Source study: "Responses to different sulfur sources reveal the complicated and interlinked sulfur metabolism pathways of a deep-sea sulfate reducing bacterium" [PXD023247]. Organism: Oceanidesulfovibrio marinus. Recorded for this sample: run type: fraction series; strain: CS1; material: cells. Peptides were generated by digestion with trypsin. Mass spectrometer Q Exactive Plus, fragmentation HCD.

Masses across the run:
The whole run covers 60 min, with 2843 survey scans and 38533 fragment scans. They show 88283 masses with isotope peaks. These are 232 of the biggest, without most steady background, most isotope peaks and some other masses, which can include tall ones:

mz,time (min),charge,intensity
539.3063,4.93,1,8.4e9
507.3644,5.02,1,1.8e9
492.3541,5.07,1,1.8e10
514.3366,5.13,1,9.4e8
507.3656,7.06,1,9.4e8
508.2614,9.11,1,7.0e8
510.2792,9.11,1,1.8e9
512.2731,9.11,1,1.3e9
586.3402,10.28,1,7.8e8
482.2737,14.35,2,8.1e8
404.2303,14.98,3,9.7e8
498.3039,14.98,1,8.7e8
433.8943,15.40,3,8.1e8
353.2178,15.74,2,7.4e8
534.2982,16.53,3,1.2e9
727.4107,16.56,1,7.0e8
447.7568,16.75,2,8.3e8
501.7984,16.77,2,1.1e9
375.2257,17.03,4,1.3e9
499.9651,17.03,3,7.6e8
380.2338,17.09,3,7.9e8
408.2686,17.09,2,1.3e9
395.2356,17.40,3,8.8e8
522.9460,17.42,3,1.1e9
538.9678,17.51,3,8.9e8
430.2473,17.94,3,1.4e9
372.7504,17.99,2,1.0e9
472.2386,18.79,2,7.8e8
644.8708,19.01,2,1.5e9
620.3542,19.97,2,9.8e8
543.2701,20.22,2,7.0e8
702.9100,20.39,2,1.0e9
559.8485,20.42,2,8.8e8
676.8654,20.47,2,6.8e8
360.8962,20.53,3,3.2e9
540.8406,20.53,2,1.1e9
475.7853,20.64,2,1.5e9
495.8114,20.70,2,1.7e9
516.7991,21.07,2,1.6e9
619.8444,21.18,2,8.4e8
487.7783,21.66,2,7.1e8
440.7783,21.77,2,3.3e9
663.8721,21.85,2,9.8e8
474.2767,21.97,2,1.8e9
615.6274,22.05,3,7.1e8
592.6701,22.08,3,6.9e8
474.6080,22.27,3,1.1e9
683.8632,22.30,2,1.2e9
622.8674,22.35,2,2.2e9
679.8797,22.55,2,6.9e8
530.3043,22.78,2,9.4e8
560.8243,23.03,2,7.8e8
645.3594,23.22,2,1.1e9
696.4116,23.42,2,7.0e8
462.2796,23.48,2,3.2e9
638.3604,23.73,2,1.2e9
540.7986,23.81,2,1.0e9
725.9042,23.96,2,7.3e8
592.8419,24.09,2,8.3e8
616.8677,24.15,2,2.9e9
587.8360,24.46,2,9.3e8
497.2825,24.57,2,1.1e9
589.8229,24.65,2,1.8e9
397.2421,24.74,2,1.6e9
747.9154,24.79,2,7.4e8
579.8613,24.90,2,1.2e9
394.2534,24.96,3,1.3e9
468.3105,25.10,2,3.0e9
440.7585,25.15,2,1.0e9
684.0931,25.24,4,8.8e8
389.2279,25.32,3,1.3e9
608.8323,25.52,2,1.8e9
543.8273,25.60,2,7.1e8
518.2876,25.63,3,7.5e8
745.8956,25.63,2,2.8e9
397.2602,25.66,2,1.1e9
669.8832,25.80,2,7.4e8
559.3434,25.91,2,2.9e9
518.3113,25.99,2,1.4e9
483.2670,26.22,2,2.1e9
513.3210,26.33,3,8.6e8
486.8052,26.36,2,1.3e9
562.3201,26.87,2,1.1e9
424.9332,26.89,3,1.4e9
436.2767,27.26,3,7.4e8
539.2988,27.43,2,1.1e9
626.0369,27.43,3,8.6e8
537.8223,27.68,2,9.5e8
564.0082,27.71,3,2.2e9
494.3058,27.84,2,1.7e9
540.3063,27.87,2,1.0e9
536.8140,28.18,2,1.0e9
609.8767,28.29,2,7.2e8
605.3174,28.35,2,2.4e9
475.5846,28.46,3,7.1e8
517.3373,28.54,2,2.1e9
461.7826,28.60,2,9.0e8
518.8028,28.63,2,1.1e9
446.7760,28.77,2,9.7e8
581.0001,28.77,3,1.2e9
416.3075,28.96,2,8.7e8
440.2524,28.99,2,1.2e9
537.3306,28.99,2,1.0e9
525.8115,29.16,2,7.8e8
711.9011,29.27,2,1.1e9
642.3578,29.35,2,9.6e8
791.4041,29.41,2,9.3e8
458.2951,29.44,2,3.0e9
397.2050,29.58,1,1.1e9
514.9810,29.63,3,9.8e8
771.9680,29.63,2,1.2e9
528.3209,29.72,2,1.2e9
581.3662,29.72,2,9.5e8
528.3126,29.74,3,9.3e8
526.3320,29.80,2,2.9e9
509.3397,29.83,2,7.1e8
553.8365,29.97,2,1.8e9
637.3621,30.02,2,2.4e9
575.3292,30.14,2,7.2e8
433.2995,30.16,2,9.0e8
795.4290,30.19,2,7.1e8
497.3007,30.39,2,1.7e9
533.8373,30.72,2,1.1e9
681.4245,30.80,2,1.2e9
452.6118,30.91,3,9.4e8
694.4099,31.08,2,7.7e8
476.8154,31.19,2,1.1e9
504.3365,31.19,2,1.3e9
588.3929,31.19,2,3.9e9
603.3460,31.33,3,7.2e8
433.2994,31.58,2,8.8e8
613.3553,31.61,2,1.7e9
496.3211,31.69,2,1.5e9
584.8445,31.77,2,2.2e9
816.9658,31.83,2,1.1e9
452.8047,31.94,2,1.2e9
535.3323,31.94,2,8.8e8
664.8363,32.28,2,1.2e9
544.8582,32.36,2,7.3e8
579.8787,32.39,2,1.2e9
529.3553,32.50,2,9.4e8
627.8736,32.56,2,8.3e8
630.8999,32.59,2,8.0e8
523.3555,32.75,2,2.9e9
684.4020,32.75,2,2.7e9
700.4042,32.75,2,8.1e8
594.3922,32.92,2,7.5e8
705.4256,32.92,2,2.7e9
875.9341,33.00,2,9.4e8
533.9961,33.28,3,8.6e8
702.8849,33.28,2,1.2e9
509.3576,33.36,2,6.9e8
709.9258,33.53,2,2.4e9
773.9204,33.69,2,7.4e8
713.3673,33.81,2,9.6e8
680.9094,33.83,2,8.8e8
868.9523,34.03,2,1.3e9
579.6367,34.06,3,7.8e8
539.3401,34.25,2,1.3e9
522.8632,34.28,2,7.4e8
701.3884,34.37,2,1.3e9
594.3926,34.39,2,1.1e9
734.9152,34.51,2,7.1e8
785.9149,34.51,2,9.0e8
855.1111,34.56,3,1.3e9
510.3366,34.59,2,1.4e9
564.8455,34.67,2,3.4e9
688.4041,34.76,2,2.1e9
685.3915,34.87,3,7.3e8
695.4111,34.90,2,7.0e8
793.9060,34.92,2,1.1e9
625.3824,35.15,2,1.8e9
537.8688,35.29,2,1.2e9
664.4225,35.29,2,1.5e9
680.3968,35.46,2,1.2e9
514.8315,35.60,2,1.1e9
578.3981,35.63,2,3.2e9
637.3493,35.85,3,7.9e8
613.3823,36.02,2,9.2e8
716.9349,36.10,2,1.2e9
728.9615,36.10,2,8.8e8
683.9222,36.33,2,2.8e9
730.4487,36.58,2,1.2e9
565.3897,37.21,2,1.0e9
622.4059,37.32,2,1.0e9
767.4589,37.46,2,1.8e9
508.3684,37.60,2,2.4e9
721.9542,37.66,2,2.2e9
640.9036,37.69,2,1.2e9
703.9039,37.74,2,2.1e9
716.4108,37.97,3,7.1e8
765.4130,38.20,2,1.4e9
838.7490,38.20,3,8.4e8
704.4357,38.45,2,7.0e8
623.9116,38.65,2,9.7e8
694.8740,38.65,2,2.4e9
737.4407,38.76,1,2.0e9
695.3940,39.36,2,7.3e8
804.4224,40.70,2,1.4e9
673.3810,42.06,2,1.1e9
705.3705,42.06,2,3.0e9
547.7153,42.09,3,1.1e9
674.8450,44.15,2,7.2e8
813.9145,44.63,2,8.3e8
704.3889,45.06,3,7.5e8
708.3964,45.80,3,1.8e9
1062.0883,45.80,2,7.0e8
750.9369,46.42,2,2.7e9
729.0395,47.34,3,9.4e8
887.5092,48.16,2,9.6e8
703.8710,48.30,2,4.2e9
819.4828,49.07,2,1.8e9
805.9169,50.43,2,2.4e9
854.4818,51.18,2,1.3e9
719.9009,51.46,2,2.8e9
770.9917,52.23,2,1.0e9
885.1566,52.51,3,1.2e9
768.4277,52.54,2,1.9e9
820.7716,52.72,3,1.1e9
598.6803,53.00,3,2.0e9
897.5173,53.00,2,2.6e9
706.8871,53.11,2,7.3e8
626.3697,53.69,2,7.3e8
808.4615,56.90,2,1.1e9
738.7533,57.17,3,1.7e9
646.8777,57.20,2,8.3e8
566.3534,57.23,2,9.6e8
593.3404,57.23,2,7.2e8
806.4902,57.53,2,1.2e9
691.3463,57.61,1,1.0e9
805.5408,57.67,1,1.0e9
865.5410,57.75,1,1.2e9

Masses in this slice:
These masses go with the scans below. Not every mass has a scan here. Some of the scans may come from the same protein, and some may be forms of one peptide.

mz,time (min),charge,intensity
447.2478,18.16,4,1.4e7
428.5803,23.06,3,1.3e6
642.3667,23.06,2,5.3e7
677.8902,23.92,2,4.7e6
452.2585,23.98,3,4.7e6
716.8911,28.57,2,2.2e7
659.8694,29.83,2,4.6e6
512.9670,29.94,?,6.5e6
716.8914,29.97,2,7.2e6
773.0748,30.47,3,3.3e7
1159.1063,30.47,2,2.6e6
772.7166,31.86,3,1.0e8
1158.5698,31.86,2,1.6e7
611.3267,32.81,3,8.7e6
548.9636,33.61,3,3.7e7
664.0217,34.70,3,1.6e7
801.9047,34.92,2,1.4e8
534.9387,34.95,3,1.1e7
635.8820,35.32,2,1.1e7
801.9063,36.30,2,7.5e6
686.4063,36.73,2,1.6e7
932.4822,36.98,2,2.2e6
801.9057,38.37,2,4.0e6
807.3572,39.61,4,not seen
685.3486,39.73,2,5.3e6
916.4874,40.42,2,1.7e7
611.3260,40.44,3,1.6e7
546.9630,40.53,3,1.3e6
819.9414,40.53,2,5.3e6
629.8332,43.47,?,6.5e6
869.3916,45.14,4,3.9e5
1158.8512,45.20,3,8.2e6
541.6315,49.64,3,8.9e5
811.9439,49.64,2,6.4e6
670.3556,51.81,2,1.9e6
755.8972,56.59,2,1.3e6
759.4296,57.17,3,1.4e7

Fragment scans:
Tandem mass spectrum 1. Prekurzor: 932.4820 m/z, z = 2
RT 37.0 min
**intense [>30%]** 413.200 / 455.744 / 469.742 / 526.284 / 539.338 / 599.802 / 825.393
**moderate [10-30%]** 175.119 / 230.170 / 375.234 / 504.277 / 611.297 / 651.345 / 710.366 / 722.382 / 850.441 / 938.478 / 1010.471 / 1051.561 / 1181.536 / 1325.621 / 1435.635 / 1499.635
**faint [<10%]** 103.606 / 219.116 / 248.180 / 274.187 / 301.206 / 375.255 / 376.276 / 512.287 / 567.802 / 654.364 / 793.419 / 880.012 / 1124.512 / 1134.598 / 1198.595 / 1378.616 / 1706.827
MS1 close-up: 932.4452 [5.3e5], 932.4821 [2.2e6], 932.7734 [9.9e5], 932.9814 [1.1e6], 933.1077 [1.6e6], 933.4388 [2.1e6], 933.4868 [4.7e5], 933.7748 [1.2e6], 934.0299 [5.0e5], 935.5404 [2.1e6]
Ion assignments: y(1) (376.276), y(2) (539.338), y(3) (654.364), b(1) (301.206), b(10) (1325.621), cleaved tag (230.170)
Likeliest peptide: [TMT6plex]-AGW[Dioxidation]YASAEIDYK[TMT6plex]
Certainty: very low, 35%
From: Outer membrane homotrimeric porin (DQK91_00960, A0A6P1ZL49), if the peptide is right

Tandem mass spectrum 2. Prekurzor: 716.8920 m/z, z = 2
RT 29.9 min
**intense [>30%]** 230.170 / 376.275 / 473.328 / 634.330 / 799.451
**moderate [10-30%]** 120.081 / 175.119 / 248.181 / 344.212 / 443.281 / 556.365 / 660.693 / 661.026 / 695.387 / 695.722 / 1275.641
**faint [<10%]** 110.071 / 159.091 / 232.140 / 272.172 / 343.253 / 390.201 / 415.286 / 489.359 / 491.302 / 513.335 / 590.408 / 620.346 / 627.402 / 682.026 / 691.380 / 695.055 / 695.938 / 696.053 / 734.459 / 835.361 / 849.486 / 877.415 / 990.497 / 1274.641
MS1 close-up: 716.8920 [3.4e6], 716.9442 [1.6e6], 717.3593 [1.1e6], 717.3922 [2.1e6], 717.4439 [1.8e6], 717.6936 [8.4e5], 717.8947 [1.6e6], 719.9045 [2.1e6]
Ion assignments: y(1) (175.119), y(2) (232.140), y(6) (634.330), y(9) (877.415), y(10) (990.497), b(1) (344.212), b(2) (443.281), b(3) (556.365), b(4) (627.402), b(6) (799.451), a(2) (415.286), immonium F (120.081), cleaved tag (230.170)
Likeliest peptide: [TMT6plex]-NVIAGDPAFSGR
Certainty: high, 99%
From: Outer membrane homotrimeric porin (DQK91_00960, A0A6P1ZL49)

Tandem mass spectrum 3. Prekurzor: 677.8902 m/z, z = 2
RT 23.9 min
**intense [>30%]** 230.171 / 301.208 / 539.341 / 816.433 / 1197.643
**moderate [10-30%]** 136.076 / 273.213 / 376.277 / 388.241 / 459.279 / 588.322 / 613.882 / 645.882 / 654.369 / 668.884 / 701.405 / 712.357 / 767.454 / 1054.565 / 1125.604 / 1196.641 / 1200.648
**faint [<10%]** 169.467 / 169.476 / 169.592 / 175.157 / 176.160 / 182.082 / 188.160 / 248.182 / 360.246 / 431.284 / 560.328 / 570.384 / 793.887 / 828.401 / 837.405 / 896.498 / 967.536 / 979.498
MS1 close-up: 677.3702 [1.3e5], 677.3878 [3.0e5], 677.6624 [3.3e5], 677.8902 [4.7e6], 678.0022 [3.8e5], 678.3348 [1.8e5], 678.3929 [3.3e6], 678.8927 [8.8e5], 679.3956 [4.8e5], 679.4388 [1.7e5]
Ion assignments: y(1) (376.277), y(2) (539.341), y(3) (654.369), y(4) (767.454), y(5) (896.498), y(6) (967.536), y(7) (1054.565), b(1) (301.208), b(2) (388.241), b(3) (459.279), b(4) (588.322), b(5) (701.405), b(6) (816.433), b(7) (979.498), a(1) (273.213), a(2) (360.246), a(3) (431.284), a(4) (560.328), parent-H2O^2 (668.884), immonium Y (136.076), cleaved tag (230.171)
Likeliest peptide: [TMT6plex]-ASAEIDYK[TMT6plex]
Certainty: fairly high, 90%
From: Outer membrane homotrimeric porin (DQK91_00960, A0A6P1ZL49)

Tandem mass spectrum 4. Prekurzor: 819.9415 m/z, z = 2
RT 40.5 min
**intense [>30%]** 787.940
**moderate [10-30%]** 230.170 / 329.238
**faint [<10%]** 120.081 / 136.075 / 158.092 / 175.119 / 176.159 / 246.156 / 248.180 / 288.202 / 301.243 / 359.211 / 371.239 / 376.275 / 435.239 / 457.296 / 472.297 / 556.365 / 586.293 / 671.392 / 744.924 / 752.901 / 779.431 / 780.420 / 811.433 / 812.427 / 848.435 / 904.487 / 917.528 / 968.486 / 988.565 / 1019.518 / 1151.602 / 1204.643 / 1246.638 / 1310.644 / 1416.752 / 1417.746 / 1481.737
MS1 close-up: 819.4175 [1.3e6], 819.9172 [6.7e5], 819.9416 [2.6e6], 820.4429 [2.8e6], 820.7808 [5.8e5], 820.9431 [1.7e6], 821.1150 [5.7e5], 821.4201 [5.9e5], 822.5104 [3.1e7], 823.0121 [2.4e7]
Ion assignments: y(1) (175.119), y(2) (288.202), y(3) (435.239), y(8) (968.486), y(11) (1310.644), b(1) (329.238), b(2) (457.296), b(3) (556.365), b(4) (671.392), b(6) (917.528), b(7) (988.565), b(9) (1204.643), y(1)-NH3 (158.092), y(3)-CH4SO (371.239), y(8)-CH4SO (904.487), y(9)-CH4SO (1019.518), y(11)-CH4SO (1246.638), a(1) (301.243), parent-CH4SO^2 (787.940), parent-NH3^2 (811.433), immonium F (120.081), cleaved tag (230.170)
Likeliest peptide: [TMT6plex]-VQVDFVASEM[Oxidation]LR
Certainty: high, 99%
From: Outer membrane homotrimeric porin (DQK91_00960, A0A6P1ZL49)

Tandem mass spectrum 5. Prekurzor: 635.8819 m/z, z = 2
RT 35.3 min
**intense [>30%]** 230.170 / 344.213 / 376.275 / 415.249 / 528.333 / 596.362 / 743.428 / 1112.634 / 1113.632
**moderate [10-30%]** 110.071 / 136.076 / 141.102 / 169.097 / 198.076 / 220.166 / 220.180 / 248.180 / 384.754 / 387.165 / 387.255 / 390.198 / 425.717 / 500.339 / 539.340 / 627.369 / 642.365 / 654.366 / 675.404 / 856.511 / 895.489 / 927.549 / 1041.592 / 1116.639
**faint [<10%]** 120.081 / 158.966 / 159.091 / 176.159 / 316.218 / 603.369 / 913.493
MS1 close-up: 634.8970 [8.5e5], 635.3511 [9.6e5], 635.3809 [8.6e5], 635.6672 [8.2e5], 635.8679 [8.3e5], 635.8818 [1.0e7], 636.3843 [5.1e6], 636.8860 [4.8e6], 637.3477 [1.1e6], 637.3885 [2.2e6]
Ion assignments: y(1) (376.275), y(2) (539.340), y(3) (596.362), y(4) (743.428), y(5) (856.511), y(6) (927.549), b(1) (344.213), b(2) (415.249), b(3) (528.333), b(4) (675.404), b(6) (895.489), a(1) (316.218), a(2) (387.255), a(3) (500.339), parent-NH3^2 (627.369), immonium F (120.081), immonium Y (136.076), cleaved tag (230.170)
Likeliest peptide: [TMT6plex]-NAIFGYK[TMT6plex]
Certainty: high, 99%
From: Outer membrane homotrimeric porin (DQK91_00960, A0A6P1ZL49)

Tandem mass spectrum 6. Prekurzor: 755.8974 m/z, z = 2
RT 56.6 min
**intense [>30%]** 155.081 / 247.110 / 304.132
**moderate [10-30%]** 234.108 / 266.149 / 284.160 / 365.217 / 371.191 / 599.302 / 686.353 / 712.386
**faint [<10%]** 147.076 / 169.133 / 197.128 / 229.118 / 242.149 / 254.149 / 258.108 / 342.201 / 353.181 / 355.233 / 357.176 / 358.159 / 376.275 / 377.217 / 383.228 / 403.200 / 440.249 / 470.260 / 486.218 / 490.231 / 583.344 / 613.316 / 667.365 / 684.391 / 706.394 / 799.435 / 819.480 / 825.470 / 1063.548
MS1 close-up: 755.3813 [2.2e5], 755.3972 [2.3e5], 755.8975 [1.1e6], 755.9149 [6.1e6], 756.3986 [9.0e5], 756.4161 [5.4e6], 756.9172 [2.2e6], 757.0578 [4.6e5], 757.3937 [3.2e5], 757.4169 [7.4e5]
Ion assignments: y(1) (147.076), y(2) (234.108), b(4) (706.394), b(5) (819.480), b(7) (1063.548)
Likeliest peptide: [TMT6plex]-DLTFIEDLTSQ
Certainty: medium, 80%
From: Outer membrane homotrimeric porin (DQK91_00960, A0A6P1ZL49), if the peptide is right

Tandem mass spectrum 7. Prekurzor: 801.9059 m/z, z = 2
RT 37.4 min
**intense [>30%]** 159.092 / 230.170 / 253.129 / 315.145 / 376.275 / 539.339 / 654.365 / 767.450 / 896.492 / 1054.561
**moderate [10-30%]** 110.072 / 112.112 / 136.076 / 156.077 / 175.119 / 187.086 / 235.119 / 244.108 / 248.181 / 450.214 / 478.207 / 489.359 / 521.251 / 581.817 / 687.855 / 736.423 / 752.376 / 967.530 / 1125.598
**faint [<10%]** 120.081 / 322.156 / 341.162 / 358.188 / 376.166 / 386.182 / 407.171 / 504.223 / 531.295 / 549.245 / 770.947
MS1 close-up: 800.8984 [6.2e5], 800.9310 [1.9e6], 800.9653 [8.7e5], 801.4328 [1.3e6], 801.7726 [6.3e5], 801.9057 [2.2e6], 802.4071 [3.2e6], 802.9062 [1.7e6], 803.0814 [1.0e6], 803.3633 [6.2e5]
Against scan 3, the neutral mass is about 248.03 Da heavier. Recurring here: that scan's y(1), y(2), y(3), y(4), y(5), y(6) and y(7). Shifted by that mass: scan 3's b(1) to 549.245 (b(5) here).
Ion assignments: y(1) (376.275), y(2) (539.339), y(3) (654.365), y(4) (767.450), y(5) (896.492), y(6) (967.530), y(7) (1054.561), y(8) (1125.598), b(3) (315.145), b(4) (478.207), b(5) (549.245), a(4) (450.214), a(5) (521.251), internal GW (244.108), internal GWY (407.171), immonium Y (136.076), immonium W (159.092), cleaved tag (230.170)
Likeliest peptide: AGWYASAEIDYK[TMT6plex]
Certainty: high, 99%
From: Outer membrane homotrimeric porin (DQK91_00960, A0A6P1ZL49)

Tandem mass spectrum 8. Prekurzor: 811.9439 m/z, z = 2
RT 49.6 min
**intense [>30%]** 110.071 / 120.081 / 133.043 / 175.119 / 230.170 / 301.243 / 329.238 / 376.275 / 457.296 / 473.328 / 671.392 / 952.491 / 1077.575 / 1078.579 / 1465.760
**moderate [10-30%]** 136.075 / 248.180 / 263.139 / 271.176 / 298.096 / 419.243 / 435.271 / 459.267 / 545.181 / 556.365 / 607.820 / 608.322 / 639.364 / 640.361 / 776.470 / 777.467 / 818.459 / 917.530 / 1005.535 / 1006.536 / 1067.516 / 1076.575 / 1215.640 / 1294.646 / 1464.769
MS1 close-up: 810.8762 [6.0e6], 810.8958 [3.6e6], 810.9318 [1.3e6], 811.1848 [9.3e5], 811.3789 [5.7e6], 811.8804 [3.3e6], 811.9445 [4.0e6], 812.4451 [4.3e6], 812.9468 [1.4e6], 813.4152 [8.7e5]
Compared with scan 4, this peptide measures about 16.00 Da lighter. Recurring here: that scan's b(1), b(2), b(3), b(4), b(6) and y(1). Shifted by that mass: scan 4's y(3) to 419.243, y(8) to 952.491, y(11) to 1294.646.
Ion assignments: y(1) (175.119), y(3) (419.243), y(8) (952.491), y(9) (1067.516), y(11) (1294.646), b(1) (329.238), b(2) (457.296), b(3) (556.365), b(4) (671.392), b(5) (818.459), b(6) (917.530), y(2)-NH3 (271.176), a(1) (301.243), immonium F (120.081), cleaved tag (230.170)
Likeliest peptide: [TMT6plex]-VQVDFVASEMLR
Certainty: high, 99%
From: Outer membrane homotrimeric porin (DQK91_00960, A0A6P1ZL49)

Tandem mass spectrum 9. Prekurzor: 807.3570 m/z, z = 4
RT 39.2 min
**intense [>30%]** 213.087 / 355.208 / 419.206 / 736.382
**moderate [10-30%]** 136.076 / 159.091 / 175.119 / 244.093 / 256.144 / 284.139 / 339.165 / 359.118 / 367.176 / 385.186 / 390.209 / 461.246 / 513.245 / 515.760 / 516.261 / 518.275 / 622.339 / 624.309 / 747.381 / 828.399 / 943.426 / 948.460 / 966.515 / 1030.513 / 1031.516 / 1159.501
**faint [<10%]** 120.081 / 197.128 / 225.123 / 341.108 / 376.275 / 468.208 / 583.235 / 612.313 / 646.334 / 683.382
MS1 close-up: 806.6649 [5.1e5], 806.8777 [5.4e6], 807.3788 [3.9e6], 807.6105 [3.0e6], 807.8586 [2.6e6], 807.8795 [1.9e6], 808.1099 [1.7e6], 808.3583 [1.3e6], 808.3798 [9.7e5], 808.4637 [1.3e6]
Ion assignments: y(1) (175.119), y(3) (390.209), y(4) (461.246), y(5) (624.309), y(7) (828.399), y(8) (943.426), y(10) (1159.501), b(4) (622.339), b(5) (736.382), b(7) (948.460), immonium F (120.081), immonium Y (136.076), immonium W (159.091)
Likeliest peptide: [TMT6plex]-GYTANPDLYDNGWDQQSEDGFYASQR
Certainty: fairly high, 90%
From: Outer membrane homotrimeric porin (DQK91_00960, A0A6P1ZL49)

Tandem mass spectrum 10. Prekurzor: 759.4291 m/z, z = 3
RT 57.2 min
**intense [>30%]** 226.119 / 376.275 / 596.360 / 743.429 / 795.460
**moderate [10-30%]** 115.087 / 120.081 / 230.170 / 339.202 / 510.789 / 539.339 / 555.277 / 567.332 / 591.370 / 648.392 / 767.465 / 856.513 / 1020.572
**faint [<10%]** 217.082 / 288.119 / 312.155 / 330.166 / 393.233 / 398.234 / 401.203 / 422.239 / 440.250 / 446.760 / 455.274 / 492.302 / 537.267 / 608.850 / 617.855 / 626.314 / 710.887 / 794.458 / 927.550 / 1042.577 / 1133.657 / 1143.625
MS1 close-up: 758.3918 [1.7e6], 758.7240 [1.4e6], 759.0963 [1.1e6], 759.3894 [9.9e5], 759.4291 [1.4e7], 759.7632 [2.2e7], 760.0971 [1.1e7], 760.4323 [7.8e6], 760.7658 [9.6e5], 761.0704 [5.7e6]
Relative to scan 5, the neutral mass is about 1005.52 Da heavier. Recurring here: that scan's y(1), y(2), y(3), y(4), y(5) and y(6).
Ion assignments: y(1) (376.275), y(2) (539.339), y(3) (596.360), y(4) (743.429), y(5) (856.513), y(6) (927.550), y(7) (1042.577), y(8) (1143.625), b(1) (393.233), b(2) (492.302), b(3) (591.370), b(4) (648.392), b(5) (795.460), b(7) (1020.572), b(8) (1133.657), a(5) (767.465), internal TN[Deamidated] (217.082), internal PQ (226.119), internal TN[Deamidated]A (288.119), internal LTN[Deamidated]-H2O (312.155), internal LTN[Deamidated] (330.166), internal PQL (339.202), internal LTN[Deamidated]A (401.203), internal PQLT (440.250), internal PQLTN[Deamidated] (555.277), internal PQLTN[Deamidated]A (626.314), immonium F (120.081), cleaved tag (230.170)
Likeliest peptide: [TMT6plex]-YVVGFPQLTN[Deamidated]AIFGYK[TMT6plex]
Certainty: high, 99%
From: Outer membrane homotrimeric porin (DQK91_00960, A0A6P1ZL49)

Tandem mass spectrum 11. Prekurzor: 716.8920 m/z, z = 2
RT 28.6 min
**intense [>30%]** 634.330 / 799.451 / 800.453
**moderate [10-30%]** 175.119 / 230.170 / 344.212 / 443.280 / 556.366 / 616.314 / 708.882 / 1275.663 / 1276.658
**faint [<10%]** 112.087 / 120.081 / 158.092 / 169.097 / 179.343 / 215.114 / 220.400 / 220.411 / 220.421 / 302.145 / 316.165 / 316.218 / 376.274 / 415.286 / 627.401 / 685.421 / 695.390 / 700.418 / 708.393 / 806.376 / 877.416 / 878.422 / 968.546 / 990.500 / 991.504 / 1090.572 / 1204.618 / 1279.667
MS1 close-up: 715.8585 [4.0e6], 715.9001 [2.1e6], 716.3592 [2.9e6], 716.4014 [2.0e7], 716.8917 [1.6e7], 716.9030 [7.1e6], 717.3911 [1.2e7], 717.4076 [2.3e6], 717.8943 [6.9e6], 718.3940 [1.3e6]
Same precursor as scan 2. Recurring here: scan 2's b(2), b(3), b(4), b(6), y(1), y(6), y(9) and y(10).
Ion assignments: y(1) (175.119), y(6) (634.330), y(8) (806.376), y(9) (877.416), y(10) (990.500), b(1) (344.212), b(2) (443.280), b(3) (556.366), b(4) (627.401), b(6) (799.451), y(1)-NH3 (158.092), y(2)-NH3 (215.114), y(3)-NH3 (302.145), y(6)-H2O (616.314), a(1) (316.218), a(2) (415.286), internal PA (169.097), internal PAF (316.165), immonium R-NH3 (112.087), immonium F (120.081), cleaved tag (230.170)
Likeliest peptide: [TMT6plex]-NVIAGDPAFSGR
Certainty: high, 99%
From: Outer membrane homotrimeric porin (DQK91_00960, A0A6P1ZL49)

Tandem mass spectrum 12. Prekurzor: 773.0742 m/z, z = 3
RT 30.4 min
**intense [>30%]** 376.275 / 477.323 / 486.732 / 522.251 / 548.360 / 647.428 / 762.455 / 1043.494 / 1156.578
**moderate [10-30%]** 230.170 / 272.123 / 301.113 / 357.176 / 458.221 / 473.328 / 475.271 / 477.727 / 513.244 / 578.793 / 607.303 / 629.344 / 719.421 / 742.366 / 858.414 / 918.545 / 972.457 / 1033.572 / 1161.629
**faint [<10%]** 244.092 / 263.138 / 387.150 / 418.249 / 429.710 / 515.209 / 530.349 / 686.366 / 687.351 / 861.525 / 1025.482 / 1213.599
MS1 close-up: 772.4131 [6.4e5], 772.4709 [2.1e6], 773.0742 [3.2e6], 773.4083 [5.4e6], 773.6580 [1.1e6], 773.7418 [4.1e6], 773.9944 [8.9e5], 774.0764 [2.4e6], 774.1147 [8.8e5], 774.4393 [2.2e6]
Ion assignments: y(1) (376.275), y(2) (477.323), y(3) (548.360), y(4) (647.428), y(5) (762.455), y(6) (861.525), y(7) (918.545), y(8) (1033.572), y(10) (1161.629), b(2) (418.249), b(3) (475.271), b(5) (629.344), b(6) (686.366), b(8) (858.414), b(10) (972.457), b(11) (1043.494), b(12) (1156.578), b(13) (1213.599), y(3)-H2O (530.349), b(11)-H2O (1025.482), internal GAD (244.092), internal DGV (272.123), internal DGGA (301.113), internal LGAD (357.176), internal DGVN[Deamidated] (387.150), cleaved tag (230.170)
Likeliest peptide: [TMT6plex]-STGPGGGDGGALGADGVN[Deamidated]VATK[TMT6plex]
Certainty: high, 99%
From: Outer membrane homotrimeric porin (DQK91_00960, A0A6P1ZL49)

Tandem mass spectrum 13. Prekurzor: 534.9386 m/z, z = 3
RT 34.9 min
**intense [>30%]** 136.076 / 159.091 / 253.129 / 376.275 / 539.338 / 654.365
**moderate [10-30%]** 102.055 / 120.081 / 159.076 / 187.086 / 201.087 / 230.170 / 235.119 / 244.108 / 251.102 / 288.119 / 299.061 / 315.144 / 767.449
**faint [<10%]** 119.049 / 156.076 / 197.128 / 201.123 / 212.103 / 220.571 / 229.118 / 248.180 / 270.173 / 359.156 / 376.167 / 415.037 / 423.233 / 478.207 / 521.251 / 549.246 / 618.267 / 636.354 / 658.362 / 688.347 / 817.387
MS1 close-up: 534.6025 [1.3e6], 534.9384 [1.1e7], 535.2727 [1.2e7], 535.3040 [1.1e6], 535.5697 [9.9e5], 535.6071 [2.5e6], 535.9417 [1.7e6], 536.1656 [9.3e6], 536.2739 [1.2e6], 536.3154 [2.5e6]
Same neutral mass as scan 7, at another charge, but 2 min earlier. Recurring here: scan 7's b(3), b(4), b(5), y(1), y(2), y(3) and y(4).
Ion assignments: y(1) (376.275), y(2) (539.338), y(2)^2 (270.173), y(3) (654.365), y(4) (767.449), b(3) (315.144), b(4) (478.207), b(5) (549.246), y(3)-H2O (636.354), b(6)-H2O (618.267), a(5) (521.251), internal AS (159.076), internal AE (201.087), internal ID-CO (201.123), internal ID (229.118), internal GW (244.108), internal SAE (288.119), internal ASAE (359.156), immonium E (102.055), immonium Y (136.076), immonium W (159.091), cleaved tag (230.170)
Likeliest peptide: AGWYASAEIDYK[TMT6plex]
Certainty: high, 99%
From: Outer membrane homotrimeric porin (DQK91_00960, A0A6P1ZL49)

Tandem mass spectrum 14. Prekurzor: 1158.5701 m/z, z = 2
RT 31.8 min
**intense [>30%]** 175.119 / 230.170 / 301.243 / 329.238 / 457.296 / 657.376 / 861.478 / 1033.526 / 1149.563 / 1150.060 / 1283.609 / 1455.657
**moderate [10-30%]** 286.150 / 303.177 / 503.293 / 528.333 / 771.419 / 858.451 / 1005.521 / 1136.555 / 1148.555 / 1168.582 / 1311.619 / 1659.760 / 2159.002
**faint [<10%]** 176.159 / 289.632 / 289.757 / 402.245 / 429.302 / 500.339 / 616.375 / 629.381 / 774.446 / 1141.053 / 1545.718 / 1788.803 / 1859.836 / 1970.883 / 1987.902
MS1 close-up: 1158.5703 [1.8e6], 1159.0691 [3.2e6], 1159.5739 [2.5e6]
Ion assignments: y(1) (175.119), y(2) (303.177), y(3) (402.245), y(4) (503.293), y(5) (616.375), y(7) (774.446), y(8) (861.478), y(10) (1033.526), y(11) (1148.555), y(12) (1311.619), y(14) (1545.718), y(15) (1659.760), y(16) (1788.803), y(17) (1859.836), y(18) (1987.902), b(1) (329.238), b(2) (457.296), b(3) (528.333), b(4) (657.376), b(5) (771.419), b(6) (858.451), b(7) (1005.521), b(8) (1168.582), b(9) (1283.609), b(11) (1455.657), y(2)-NH3 (286.150), y(18)-NH3 (1970.883), a(1) (301.243), a(2) (429.302), a(3) (500.339), a(4) (629.381), parent-H2O^2 (1149.563), parent-NH3^2 (1150.060), cleaved tag (230.170)
Likeliest peptide: [TMT6plex]-VQAENSFYDGDSGTLTVQR
Certainty: high, 99%
From: Uncharacterized protein (DQK91_09305, A0A6P1ZHN8)

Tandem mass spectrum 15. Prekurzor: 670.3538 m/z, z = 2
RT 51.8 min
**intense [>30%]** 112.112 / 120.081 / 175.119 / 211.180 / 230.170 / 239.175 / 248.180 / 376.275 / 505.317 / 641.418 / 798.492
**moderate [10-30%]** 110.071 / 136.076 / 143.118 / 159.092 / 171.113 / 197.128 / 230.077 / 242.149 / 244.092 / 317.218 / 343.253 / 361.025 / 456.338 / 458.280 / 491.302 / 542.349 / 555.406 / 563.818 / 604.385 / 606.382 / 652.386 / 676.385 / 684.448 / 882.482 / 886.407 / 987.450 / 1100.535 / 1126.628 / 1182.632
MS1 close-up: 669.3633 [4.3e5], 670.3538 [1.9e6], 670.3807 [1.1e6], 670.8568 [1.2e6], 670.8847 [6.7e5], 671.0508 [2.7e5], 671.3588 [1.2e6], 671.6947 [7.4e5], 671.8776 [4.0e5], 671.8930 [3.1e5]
Ion assignments: no assignments
Likeliest peptide: no reliable match

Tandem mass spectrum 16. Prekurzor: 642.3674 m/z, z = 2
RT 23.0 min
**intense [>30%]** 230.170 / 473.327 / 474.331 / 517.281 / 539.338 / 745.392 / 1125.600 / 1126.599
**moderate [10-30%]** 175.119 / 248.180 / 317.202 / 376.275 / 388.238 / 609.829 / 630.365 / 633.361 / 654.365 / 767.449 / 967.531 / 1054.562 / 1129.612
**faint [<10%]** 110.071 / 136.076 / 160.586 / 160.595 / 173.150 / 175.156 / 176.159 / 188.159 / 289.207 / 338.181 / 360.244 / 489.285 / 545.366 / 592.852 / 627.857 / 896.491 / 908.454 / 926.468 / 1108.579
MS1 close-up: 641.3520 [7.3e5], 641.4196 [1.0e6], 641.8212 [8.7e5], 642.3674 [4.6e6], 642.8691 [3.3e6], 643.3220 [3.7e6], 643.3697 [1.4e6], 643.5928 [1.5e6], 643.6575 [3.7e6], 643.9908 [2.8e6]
Against scan 3, the neutral mass is about 71.05 Da lighter. The peaks in common include that scan's y(1), y(2), y(3), y(4), y(5) and y(6). Shifted by that mass: that scan's b(2) to 317.202 (b(1) here), b(3) to 388.238 (b(2) here), b(4) to 517.281 (b(3) here), b(5) to 630.365 (b(4) here), b(6) to 745.392 (b(5) here).
Ion assignments: y(1) (376.275), y(2) (539.338), y(3) (654.365), y(4) (767.449), y(5) (896.491), y(6) (967.531), b(1) (317.202), b(2) (388.238), b(3) (517.281), b(4) (630.365), b(5) (745.392), b(6) (908.454), a(1) (289.207), a(2) (360.244), a(3) (489.285), parent-H2O^2 (633.361), immonium Y (136.076), cleaved tag (230.170)
Likeliest peptide: [TMT6plex]-SAEIDYK[TMT6plex]
Certainty: high, 99%
From: Outer membrane homotrimeric porin (DQK91_00960, A0A6P1ZL49)

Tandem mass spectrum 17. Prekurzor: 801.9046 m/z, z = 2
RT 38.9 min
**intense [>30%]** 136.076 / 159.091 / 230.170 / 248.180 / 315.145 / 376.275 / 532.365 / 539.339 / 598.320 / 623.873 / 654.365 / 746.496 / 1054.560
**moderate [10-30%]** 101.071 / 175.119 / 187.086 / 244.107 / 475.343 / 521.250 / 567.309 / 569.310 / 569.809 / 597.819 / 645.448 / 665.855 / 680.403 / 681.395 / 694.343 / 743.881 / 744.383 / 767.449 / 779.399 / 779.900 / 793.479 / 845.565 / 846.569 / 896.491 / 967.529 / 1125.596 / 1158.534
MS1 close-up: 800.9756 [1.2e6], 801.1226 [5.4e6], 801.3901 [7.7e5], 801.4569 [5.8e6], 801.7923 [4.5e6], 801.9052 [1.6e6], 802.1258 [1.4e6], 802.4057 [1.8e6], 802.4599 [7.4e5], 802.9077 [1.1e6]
Same neutral mass as scan 13, in a different charge state, but 4 min later. Recurring here: scan 13's b(3), y(1), y(2), y(3) and y(4).
Ion assignments: y(1) (376.275), y(2) (539.339), y(3) (654.365), y(4) (767.449), y(5) (896.491), y(6) (967.529), y(7) (1054.560), y(8) (1125.596), b(3) (315.145), a(2) (101.071), internal GW (244.107), immonium Y (136.076), immonium W (159.091), cleaved tag (230.170)
Likeliest peptide: AGWYASAEIDYK[TMT6plex]
Certainty: high, 99%
From: Outer membrane homotrimeric porin (DQK91_00960, A0A6P1ZL49)

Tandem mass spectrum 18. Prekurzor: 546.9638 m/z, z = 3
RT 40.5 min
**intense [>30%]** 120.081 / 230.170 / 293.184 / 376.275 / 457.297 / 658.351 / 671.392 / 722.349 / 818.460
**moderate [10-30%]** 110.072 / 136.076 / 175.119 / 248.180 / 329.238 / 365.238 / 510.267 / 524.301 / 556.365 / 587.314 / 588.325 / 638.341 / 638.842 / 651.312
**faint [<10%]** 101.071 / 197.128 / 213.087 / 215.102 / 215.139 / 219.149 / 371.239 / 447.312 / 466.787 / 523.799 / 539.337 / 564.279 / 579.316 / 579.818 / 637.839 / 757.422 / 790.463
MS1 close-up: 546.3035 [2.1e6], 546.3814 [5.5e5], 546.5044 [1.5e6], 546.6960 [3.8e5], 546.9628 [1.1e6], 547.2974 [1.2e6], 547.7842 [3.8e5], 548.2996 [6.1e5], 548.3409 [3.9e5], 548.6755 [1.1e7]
Same neutral mass as scan 4, in a different charge state and at about the same time. Recurring here: scan 4's b(1), b(2), b(3), b(4) and y(1).
Ion assignments: y(1) (175.119), y(4) (564.279), y(5) (651.312), y(6) (722.349), b(1) (329.238), b(2) (457.297), b(3) (556.365), b(4) (671.392), b(5) (818.460), y(3)-CH4SO (371.239), y(5)-CH4SO (587.314), y(6)-CH4SO (658.351), y(7)-CH4SO (757.422), b(3)-NH3 (539.337), a(5) (790.463), internal VD (215.102), immonium Q (101.071), immonium F (120.081), cleaved tag (230.170)
Likeliest peptide: [TMT6plex]-VQVDFVASEM[Oxidation]LR
Certainty: high, 99%
From: Outer membrane homotrimeric porin (DQK91_00960, A0A6P1ZL49)

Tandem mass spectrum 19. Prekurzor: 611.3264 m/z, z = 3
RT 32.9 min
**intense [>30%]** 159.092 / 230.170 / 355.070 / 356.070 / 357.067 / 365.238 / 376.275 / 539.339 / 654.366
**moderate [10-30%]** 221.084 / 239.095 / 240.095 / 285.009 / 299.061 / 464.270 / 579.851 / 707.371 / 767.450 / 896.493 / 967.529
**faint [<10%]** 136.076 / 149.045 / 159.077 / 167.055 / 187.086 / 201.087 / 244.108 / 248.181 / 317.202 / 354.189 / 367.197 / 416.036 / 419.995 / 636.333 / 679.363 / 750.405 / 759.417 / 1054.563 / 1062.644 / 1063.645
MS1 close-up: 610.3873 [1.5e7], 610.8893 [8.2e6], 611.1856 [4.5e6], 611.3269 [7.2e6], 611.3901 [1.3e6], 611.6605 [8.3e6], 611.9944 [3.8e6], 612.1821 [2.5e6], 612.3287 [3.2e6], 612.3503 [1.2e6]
Relative to scan 7, this peptide measures about 229.16 Da heavier. Recurring here: that scan's y(1), y(2), y(3), y(4), y(5), y(6) and y(7). Moved by the same mass: that scan's b(4) to 707.371.
Ion assignments: y(1) (376.275), y(2) (539.339), y(3) (654.366), y(4) (767.450), y(5) (896.493), y(6) (967.529), y(7) (1054.563), b(4) (707.371), immonium Y (136.076), immonium W (159.092), cleaved tag (230.170)
Likeliest peptide: [TMT6plex]-AGWYASAEIDYK[TMT6plex]
Certainty: high, 99%
From: Outer membrane homotrimeric porin (DQK91_00960, A0A6P1ZL49)

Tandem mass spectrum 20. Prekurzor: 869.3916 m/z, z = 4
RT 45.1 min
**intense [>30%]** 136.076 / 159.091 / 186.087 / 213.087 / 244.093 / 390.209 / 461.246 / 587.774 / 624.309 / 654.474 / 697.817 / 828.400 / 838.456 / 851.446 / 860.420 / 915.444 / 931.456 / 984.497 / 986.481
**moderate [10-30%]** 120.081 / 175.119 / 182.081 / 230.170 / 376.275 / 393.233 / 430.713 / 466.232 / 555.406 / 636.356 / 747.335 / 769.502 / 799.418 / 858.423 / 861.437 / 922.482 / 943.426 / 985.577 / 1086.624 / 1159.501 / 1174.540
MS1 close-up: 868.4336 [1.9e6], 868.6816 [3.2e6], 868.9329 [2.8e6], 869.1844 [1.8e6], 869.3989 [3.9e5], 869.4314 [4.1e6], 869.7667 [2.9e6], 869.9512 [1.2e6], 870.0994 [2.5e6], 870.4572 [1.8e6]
Against scan 9, the neutral mass is about 248.14 Da heavier. The peaks in common include that scan's y(1), y(3), y(4), y(5), y(7), y(8) and y(10).
Ion assignments: y(1) (175.119), y(3) (390.209), y(4) (461.246), y(5) (624.309), y(7) (828.400), y(8) (943.426), y(10) (1159.501), b(5) (799.418), b(7) (984.497), immonium F (120.081), immonium Y (136.076), immonium W (159.091), cleaved tag (230.170)
Likeliest peptide: [TMT6plex]-TFGYTANPDLYDNGWDQQSEDGFYASQR
Certainty: fairly high, 90%
From: Outer membrane homotrimeric porin (DQK91_00960, A0A6P1ZL49)

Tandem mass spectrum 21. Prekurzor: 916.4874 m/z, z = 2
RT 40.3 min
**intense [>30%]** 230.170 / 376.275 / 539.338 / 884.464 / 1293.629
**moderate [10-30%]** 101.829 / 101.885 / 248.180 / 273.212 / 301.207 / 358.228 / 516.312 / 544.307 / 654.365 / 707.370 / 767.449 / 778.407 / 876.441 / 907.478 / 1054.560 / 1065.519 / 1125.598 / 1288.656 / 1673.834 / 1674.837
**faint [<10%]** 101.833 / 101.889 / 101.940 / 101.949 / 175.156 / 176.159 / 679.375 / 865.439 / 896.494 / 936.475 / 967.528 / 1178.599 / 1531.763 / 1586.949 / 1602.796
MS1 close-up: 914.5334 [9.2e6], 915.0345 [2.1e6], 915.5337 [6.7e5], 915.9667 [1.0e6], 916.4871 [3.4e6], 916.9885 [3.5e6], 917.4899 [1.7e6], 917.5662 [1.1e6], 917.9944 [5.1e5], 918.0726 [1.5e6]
The same neutral mass as scan 19, in a different charge state, but 7 min later. The peaks in common include that scan's b(4), y(1), y(2), y(3), y(4), y(5), y(6) and y(7).
Ion assignments: y(1) (376.275), y(2) (539.338), y(3) (654.365), y(4) (767.449), y(5) (896.494), y(6) (967.528), y(7) (1054.560), y(8) (1125.598), y(9) (1288.656), y(11) (1531.763), b(1) (301.207), b(2) (358.228), b(3) (544.307), b(4) (707.370), b(5) (778.407), b(6) (865.439), b(7) (936.475), b(8) (1065.519), b(9) (1178.599), b(10) (1293.629), a(1) (273.212), a(3) (516.312), a(4) (679.375), parent-H2O^2 (907.478), cleaved tag (230.170)
Likeliest peptide: [TMT6plex]-AGWYASAEIDYK[TMT6plex]
Certainty: high, 99%
From: Outer membrane homotrimeric porin (DQK91_00960, A0A6P1ZL49)

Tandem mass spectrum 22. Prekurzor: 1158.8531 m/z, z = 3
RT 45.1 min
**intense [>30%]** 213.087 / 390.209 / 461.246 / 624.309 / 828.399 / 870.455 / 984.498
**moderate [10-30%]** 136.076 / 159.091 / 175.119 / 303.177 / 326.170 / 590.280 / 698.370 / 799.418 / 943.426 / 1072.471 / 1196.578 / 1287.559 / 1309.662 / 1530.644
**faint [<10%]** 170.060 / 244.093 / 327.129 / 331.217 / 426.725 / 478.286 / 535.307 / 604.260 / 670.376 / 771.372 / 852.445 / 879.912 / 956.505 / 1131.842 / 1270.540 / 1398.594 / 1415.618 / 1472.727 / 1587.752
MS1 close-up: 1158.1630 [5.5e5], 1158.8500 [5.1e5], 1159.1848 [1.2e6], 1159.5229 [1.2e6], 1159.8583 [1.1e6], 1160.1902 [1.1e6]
The same neutral mass as scan 20, at another charge and at about the same time. Recurring here: scan 20's b(5), b(7), y(1), y(3), y(4), y(5), y(7) and y(8).
Ion assignments: y(1) (175.119), y(2) (303.177), y(3) (390.209), y(4) (461.246), y(5) (624.309), y(6) (771.372), y(7) (828.399), y(8) (943.426), y(9) (1072.471), y(11) (1287.559), y(12) (1415.618), y(13) (1530.644), b(1) (331.217), b(2) (478.286), b(3) (535.307), b(4) (698.370), b(5) (799.418), b(6) (870.455), b(7) (984.498), b(9) (1196.578), b(10) (1309.662), b(11) (1472.727), b(12) (1587.752), y(11)-NH3 (1270.540), y(12)-NH3 (1398.594), b(6)-H2O (852.445), a(4) (670.376), a(7) (956.505), internal PD (213.087), internal DQ (244.093), internal PDL (326.170), internal NPD (327.129), internal PDLYD (604.260), immonium Y (136.076), immonium W (159.091)
Likeliest peptide: [TMT6plex]-TFGYTANPDLYDNGWDQQSEDGFYASQR
Certainty: high, 99%
From: Outer membrane homotrimeric porin (DQK91_00960, A0A6P1ZL49)

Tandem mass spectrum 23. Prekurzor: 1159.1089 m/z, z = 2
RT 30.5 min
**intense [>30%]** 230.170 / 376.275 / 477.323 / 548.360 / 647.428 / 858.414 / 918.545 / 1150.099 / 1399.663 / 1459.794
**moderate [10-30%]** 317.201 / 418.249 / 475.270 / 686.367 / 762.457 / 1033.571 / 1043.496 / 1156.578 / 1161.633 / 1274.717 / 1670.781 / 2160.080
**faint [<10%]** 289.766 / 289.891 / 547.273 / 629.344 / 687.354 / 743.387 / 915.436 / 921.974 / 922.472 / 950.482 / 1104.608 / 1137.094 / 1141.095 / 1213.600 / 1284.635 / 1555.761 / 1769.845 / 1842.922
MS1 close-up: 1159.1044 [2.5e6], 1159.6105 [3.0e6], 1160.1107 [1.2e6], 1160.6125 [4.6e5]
The same neutral mass as scan 12, in a different charge state and at about the same time. Shared peaks include scan 12's y(1), y(2), y(3), y(4), y(5), y(7), y(8) and y(10).
Ion assignments: y(1) (376.275), y(2) (477.323), y(3) (548.360), y(4) (647.428), y(5) (762.457), y(7) (918.545), y(8) (1033.571), y(9) (1104.608), y(10) (1161.633), y(11) (1274.717), y(14) (1459.794), y(19) (1842.922), y(19)^2 (921.974), y(20)^2 (950.482), b(1) (317.201), b(2) (418.249), b(3) (475.270), b(5) (629.344), b(6) (686.367), b(7) (743.387), b(8) (858.414), b(9) (915.436), b(11) (1043.496), b(12) (1156.578), b(13) (1213.600), b(14) (1284.635), b(15) (1399.663), b(17) (1555.761), b(18) (1670.781), b(19) (1769.845), parent-H2O^2 (1150.099), cleaved tag (230.170), y(19)^2 M+1 (922.472)
Likeliest peptide: [TMT6plex]-STGPGGGDGGALGADGVN[Deamidated]VATK[TMT6plex]
Certainty: high, 99%
From: Outer membrane homotrimeric porin (DQK91_00960, A0A6P1ZL49)

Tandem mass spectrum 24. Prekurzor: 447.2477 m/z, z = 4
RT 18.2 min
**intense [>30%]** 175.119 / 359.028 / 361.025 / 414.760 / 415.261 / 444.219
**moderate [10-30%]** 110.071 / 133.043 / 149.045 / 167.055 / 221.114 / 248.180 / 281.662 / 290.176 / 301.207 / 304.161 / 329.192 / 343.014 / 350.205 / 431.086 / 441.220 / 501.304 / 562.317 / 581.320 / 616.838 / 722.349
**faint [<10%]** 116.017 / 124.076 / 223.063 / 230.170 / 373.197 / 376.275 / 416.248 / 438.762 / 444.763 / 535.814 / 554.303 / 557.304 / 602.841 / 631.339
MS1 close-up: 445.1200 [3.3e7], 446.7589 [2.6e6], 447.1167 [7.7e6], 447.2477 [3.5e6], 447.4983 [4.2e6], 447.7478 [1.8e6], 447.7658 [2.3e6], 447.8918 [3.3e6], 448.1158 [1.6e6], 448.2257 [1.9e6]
Ion assignments: y(1) (175.119), y(2) (304.161), y(3) (441.220), y(3)^2 (221.114), b(1) (301.207), immonium H (110.071), cleaved tag (230.170)
Likeliest peptide: [TMT6plex]-AEVAEMK[TMT6plex]AGHER
Certainty: very low, 30%
From: HlyD family secretion protein (E8L03_10755, A0ABX6NFJ0), if the peptide is right

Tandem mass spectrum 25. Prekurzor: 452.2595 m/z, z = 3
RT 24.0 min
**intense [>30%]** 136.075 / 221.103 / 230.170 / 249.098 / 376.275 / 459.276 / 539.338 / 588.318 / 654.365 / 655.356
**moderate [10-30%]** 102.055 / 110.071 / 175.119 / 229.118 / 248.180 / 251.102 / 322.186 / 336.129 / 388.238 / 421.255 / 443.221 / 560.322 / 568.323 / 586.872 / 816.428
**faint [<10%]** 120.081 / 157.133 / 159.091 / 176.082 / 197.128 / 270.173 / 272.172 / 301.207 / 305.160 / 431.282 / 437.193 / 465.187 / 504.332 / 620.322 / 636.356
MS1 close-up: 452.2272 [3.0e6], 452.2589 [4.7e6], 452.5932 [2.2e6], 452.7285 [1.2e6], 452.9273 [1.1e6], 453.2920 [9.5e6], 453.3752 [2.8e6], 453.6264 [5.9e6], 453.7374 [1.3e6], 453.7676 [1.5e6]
The same neutral mass as scan 3, at another charge and at about the same time. Shared peaks include that scan's b(1), b(2), b(3), b(4), b(6), y(1), y(2) and y(3).
Ion assignments: y(1) (376.275), y(2) (539.338), y(2)^2 (270.173), y(3) (654.365), b(1) (301.207), b(2) (388.238), b(3) (459.276), b(4) (588.318), b(6) (816.428), y(3)-H2O (636.356), a(3) (431.282), a(4) (560.322), internal ID (229.118), immonium E (102.055), immonium Y (136.075), cleaved tag (230.170)
Likeliest peptide: [TMT6plex]-ASAEIDYK[TMT6plex]
Certainty: high, 99%
From: Outer membrane homotrimeric porin (DQK91_00960, A0A6P1ZL49)

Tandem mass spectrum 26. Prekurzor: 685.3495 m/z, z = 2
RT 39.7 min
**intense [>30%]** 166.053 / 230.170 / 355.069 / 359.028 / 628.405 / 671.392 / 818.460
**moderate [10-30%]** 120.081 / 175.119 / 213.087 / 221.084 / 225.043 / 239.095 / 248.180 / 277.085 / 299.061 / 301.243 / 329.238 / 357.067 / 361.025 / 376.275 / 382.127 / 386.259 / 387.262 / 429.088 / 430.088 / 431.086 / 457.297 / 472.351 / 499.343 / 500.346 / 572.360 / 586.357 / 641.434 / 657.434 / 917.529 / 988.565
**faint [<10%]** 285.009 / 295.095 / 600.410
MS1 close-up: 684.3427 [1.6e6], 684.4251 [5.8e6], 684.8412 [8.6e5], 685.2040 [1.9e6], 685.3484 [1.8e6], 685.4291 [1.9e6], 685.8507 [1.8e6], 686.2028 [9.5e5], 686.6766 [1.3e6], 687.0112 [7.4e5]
Against scan 4, this peptide measures about 269.18 Da lighter. The peaks in common include that scan's b(1), b(2), b(4), b(6) and b(7). Shifted by that mass: scan 4's y(3) to 166.053 (y(1) here).
Ion assignments: y(1) (166.053), y(2) (295.095), y(3) (382.127), b(1) (329.238), b(2) (457.297), b(4) (671.392), b(5) (818.460), b(6) (917.529), b(7) (988.565), y(2)-H2O (277.085), a(1) (301.243), immonium F (120.081), cleaved tag (230.170)
Likeliest peptide: [TMT6plex]-VQVDFVASEM[Oxidation]
Certainty: high, 99%
From: Outer membrane homotrimeric porin (DQK91_00960, A0A6P1ZL49)

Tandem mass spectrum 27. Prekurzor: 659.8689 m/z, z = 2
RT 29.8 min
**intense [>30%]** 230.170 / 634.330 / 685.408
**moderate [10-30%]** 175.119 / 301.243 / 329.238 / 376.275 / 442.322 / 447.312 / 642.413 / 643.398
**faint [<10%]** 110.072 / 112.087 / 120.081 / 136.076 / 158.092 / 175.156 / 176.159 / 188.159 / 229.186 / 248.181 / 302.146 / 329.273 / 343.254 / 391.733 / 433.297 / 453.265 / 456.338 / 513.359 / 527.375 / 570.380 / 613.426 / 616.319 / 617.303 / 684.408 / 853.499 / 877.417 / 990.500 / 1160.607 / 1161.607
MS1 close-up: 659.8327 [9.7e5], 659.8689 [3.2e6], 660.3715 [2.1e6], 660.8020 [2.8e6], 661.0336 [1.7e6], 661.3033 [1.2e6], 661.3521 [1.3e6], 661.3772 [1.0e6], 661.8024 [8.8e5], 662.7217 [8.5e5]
Relative to scan 2, this peptide measures about 114.05 Da lighter. Shared peaks include scan 2's y(1), y(6), y(9) and y(10). Shifted by that mass: that scan's b(2) to 329.238 (b(1) here), b(3) to 442.322 (b(2) here), b(4) to 513.359 (b(3) here), b(6) to 685.408 (b(5) here).
Ion assignments: y(1) (175.119), y(6) (634.330), y(9) (877.417), y(10) (990.500), b(1) (329.238), b(2) (442.322), b(3) (513.359), b(4) (570.380), b(5) (685.408), b(7) (853.499), y(1)-NH3 (158.092), y(3)-NH3 (302.146), y(6)-H2O (616.319), y(6)-NH3 (617.303), a(1) (301.243), immonium R-NH3 (112.087), immonium F (120.081), cleaved tag (230.170)
Likeliest peptide: [TMT6plex]-VIAGDPAFSGR
Certainty: high, 99%
From: Outer membrane homotrimeric porin (DQK91_00960, A0A6P1ZL49)

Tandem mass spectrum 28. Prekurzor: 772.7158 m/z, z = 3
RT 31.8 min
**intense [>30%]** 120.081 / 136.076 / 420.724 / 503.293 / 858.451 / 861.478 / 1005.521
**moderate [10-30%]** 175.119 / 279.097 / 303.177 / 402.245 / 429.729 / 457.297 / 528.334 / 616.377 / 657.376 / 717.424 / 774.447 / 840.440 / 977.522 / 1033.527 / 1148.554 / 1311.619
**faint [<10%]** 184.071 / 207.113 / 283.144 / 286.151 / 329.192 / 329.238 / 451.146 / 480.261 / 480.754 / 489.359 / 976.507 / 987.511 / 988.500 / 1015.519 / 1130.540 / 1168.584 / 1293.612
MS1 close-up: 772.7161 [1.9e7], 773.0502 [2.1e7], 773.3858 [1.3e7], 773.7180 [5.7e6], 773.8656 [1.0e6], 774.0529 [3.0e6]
Same neutral mass as scan 14, in a different charge state and at about the same time. Shared peaks include scan 14's y(3), y(4), y(5), y(7), y(8), y(10), y(11) and y(12).
Ion assignments: y(1) (175.119), y(2) (303.177), y(3) (402.245), y(4) (503.293), y(5) (616.377), y(6) (717.424), y(7) (774.447), y(8) (861.478), y(9) (976.507), y(10) (1033.527), y(11) (1148.554), y(12) (1311.619), b(1) (329.238), b(2) (457.297), b(3) (528.334), b(4) (657.376), b(6) (858.451), b(7) (1005.521), b(8) (1168.584), y(2)-NH3 (286.151), y(10)-H2O (1015.519), y(11)-H2O (1130.540), y(12)-H2O (1293.612), b(6)-H2O (840.440), b(7)-H2O (987.511), b(7)-NH3 (988.500), a(7) (977.522), internal YD (279.097), internal YDGD (451.146), immonium F (120.081), immonium Y (136.076)
Likeliest peptide: [TMT6plex]-VQAENSFYDGDSGTLTVQR
Certainty: high, 99%
From: Uncharacterized protein (DQK91_09305, A0A6P1ZHN8)

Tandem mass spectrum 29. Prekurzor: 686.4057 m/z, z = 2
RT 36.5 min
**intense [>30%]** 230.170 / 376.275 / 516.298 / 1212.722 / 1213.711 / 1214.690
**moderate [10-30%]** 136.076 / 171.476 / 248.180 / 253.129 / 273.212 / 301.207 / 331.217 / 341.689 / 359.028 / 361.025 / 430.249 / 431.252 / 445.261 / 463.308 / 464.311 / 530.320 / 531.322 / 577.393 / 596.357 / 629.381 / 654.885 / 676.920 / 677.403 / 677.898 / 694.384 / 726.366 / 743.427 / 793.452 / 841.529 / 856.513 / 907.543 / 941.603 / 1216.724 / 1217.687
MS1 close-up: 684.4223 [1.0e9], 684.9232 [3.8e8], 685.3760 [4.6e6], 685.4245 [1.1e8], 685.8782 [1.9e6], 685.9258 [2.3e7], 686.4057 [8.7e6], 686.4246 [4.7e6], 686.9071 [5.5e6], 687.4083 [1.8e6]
Against scan 5, this peptide measures about 101.05 Da heavier. Shared peaks include that scan's y(1), y(3), y(4) and y(5). Moved by the same mass: scan 5's b(1) to 445.261 (b(2) here), b(2) to 516.298 (b(3) here), b(3) to 629.381 (b(4) here).
Ion assignments: y(1) (376.275), y(3) (596.357), y(4) (743.427), y(5) (856.513), b(1) (331.217), b(2) (445.261), b(3) (516.298), b(4) (629.381), parent-H2O^2 (677.403), parent-NH3^2 (677.898), immonium Y (136.076), cleaved tag (230.170)
Likeliest peptide: [TMT6plex]-TNAIFGYK[TMT6plex]
Certainty: high, 99%
From: Outer membrane homotrimeric porin (DQK91_00960, A0A6P1ZL49)

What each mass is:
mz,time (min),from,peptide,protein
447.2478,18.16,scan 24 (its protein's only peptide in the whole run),[TMT6plex]-AEVAEMK[TMT6plex]AGHER (only a guess),"HlyD family secretion protein (A0ABX6NFJ0), if the peptide is right (rests on one peptide)"
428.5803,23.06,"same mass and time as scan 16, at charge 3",[TMT6plex]-SAEIDYK[TMT6plex],Outer membrane homotrimeric porin (A0A6P1ZL49)
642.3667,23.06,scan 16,[TMT6plex]-SAEIDYK[TMT6plex],Outer membrane homotrimeric porin (A0A6P1ZL49)
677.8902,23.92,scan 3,[TMT6plex]-ASAEIDYK[TMT6plex],Outer membrane homotrimeric porin (A0A6P1ZL49)
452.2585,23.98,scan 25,[TMT6plex]-ASAEIDYK[TMT6plex],Outer membrane homotrimeric porin (A0A6P1ZL49)
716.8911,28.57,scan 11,[TMT6plex]-NVIAGDPAFSGR,Outer membrane homotrimeric porin (A0A6P1ZL49)
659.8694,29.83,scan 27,[TMT6plex]-VIAGDPAFSGR,Outer membrane homotrimeric porin (A0A6P1ZL49)
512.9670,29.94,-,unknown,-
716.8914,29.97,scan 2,[TMT6plex]-NVIAGDPAFSGR,Outer membrane homotrimeric porin (A0A6P1ZL49)
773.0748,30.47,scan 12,[TMT6plex]-STGPGGGDGGALGADGVN[Deamidated]VATK[TMT6plex],Outer membrane homotrimeric porin (A0A6P1ZL49)
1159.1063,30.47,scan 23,[TMT6plex]-STGPGGGDGGALGADGVN[Deamidated]VATK[TMT6plex],Outer membrane homotrimeric porin (A0A6P1ZL49)
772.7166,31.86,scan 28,[TMT6plex]-VQAENSFYDGDSGTLTVQR,Uncharacterized protein (A0A6P1ZHN8)
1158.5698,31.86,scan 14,[TMT6plex]-VQAENSFYDGDSGTLTVQR,Uncharacterized protein (A0A6P1ZHN8)
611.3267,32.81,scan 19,[TMT6plex]-AGWYASAEIDYK[TMT6plex],Outer membrane homotrimeric porin (A0A6P1ZL49)
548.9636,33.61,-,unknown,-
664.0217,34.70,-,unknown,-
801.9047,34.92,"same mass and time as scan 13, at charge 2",AGWYASAEIDYK[TMT6plex],Outer membrane homotrimeric porin (A0A6P1ZL49)
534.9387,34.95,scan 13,AGWYASAEIDYK[TMT6plex],Outer membrane homotrimeric porin (A0A6P1ZL49)
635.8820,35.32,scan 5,[TMT6plex]-NAIFGYK[TMT6plex],Outer membrane homotrimeric porin (A0A6P1ZL49)
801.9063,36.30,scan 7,AGWYASAEIDYK[TMT6plex],Outer membrane homotrimeric porin (A0A6P1ZL49)
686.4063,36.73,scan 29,[TMT6plex]-TNAIFGYK[TMT6plex],Outer membrane homotrimeric porin (A0A6P1ZL49)
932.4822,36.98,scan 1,[TMT6plex]-AGW[Dioxidation]YASAEIDYK[TMT6plex] (only a guess),"Outer membrane homotrimeric porin (A0A6P1ZL49), if the peptide is right"
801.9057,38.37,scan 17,AGWYASAEIDYK[TMT6plex],Outer membrane homotrimeric porin (A0A6P1ZL49)
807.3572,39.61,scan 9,[TMT6plex]-GYTANPDLYDNGWDQQSEDGFYASQR,Outer membrane homotrimeric porin (A0A6P1ZL49)
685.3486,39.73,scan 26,[TMT6plex]-VQVDFVASEM[Oxidation],Outer membrane homotrimeric porin (A0A6P1ZL49)
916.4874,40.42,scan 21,[TMT6plex]-AGWYASAEIDYK[TMT6plex],Outer membrane homotrimeric porin (A0A6P1ZL49)
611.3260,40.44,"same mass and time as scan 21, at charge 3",[TMT6plex]-AGWYASAEIDYK[TMT6plex],Outer membrane homotrimeric porin (A0A6P1ZL49)
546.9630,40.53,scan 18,[TMT6plex]-VQVDFVASEM[Oxidation]LR,Outer membrane homotrimeric porin (A0A6P1ZL49)
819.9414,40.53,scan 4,[TMT6plex]-VQVDFVASEM[Oxidation]LR,Outer membrane homotrimeric porin (A0A6P1ZL49)
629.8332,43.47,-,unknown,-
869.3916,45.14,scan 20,[TMT6plex]-TFGYTANPDLYDNGWDQQSEDGFYASQR,Outer membrane homotrimeric porin (A0A6P1ZL49)
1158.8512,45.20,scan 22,[TMT6plex]-TFGYTANPDLYDNGWDQQSEDGFYASQR,Outer membrane homotrimeric porin (A0A6P1ZL49)
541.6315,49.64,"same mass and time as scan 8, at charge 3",[TMT6plex]-VQVDFVASEMLR,Outer membrane homotrimeric porin (A0A6P1ZL49)
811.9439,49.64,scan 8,[TMT6plex]-VQVDFVASEMLR,Outer membrane homotrimeric porin (A0A6P1ZL49)
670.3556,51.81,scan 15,unknown,-
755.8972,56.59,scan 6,[TMT6plex]-DLTFIEDLTSQ (uncertain),"Outer membrane homotrimeric porin (A0A6P1ZL49), if the peptide is right"
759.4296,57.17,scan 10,[TMT6plex]-YVVGFPQLTN[Deamidated]AIFGYK[TMT6plex],Outer membrane homotrimeric porin (A0A6P1ZL49)

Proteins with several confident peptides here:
- Scans 2, 3, 4, 5, 7, 8, 9, 10, 11, 12, 13, 16, 17, 18, 19, 20, 21, 22, 23, 25, 26, 27 and 29: 13 peptides of Outer membrane homotrimeric porin (DQK91_00960, A0A6P1ZL49). These scans cover residues 35-62, 65-76, 91-112, 219-230, 316-327 and 423-438 of its 534 residues. Scans 1 and 6 may belong here too.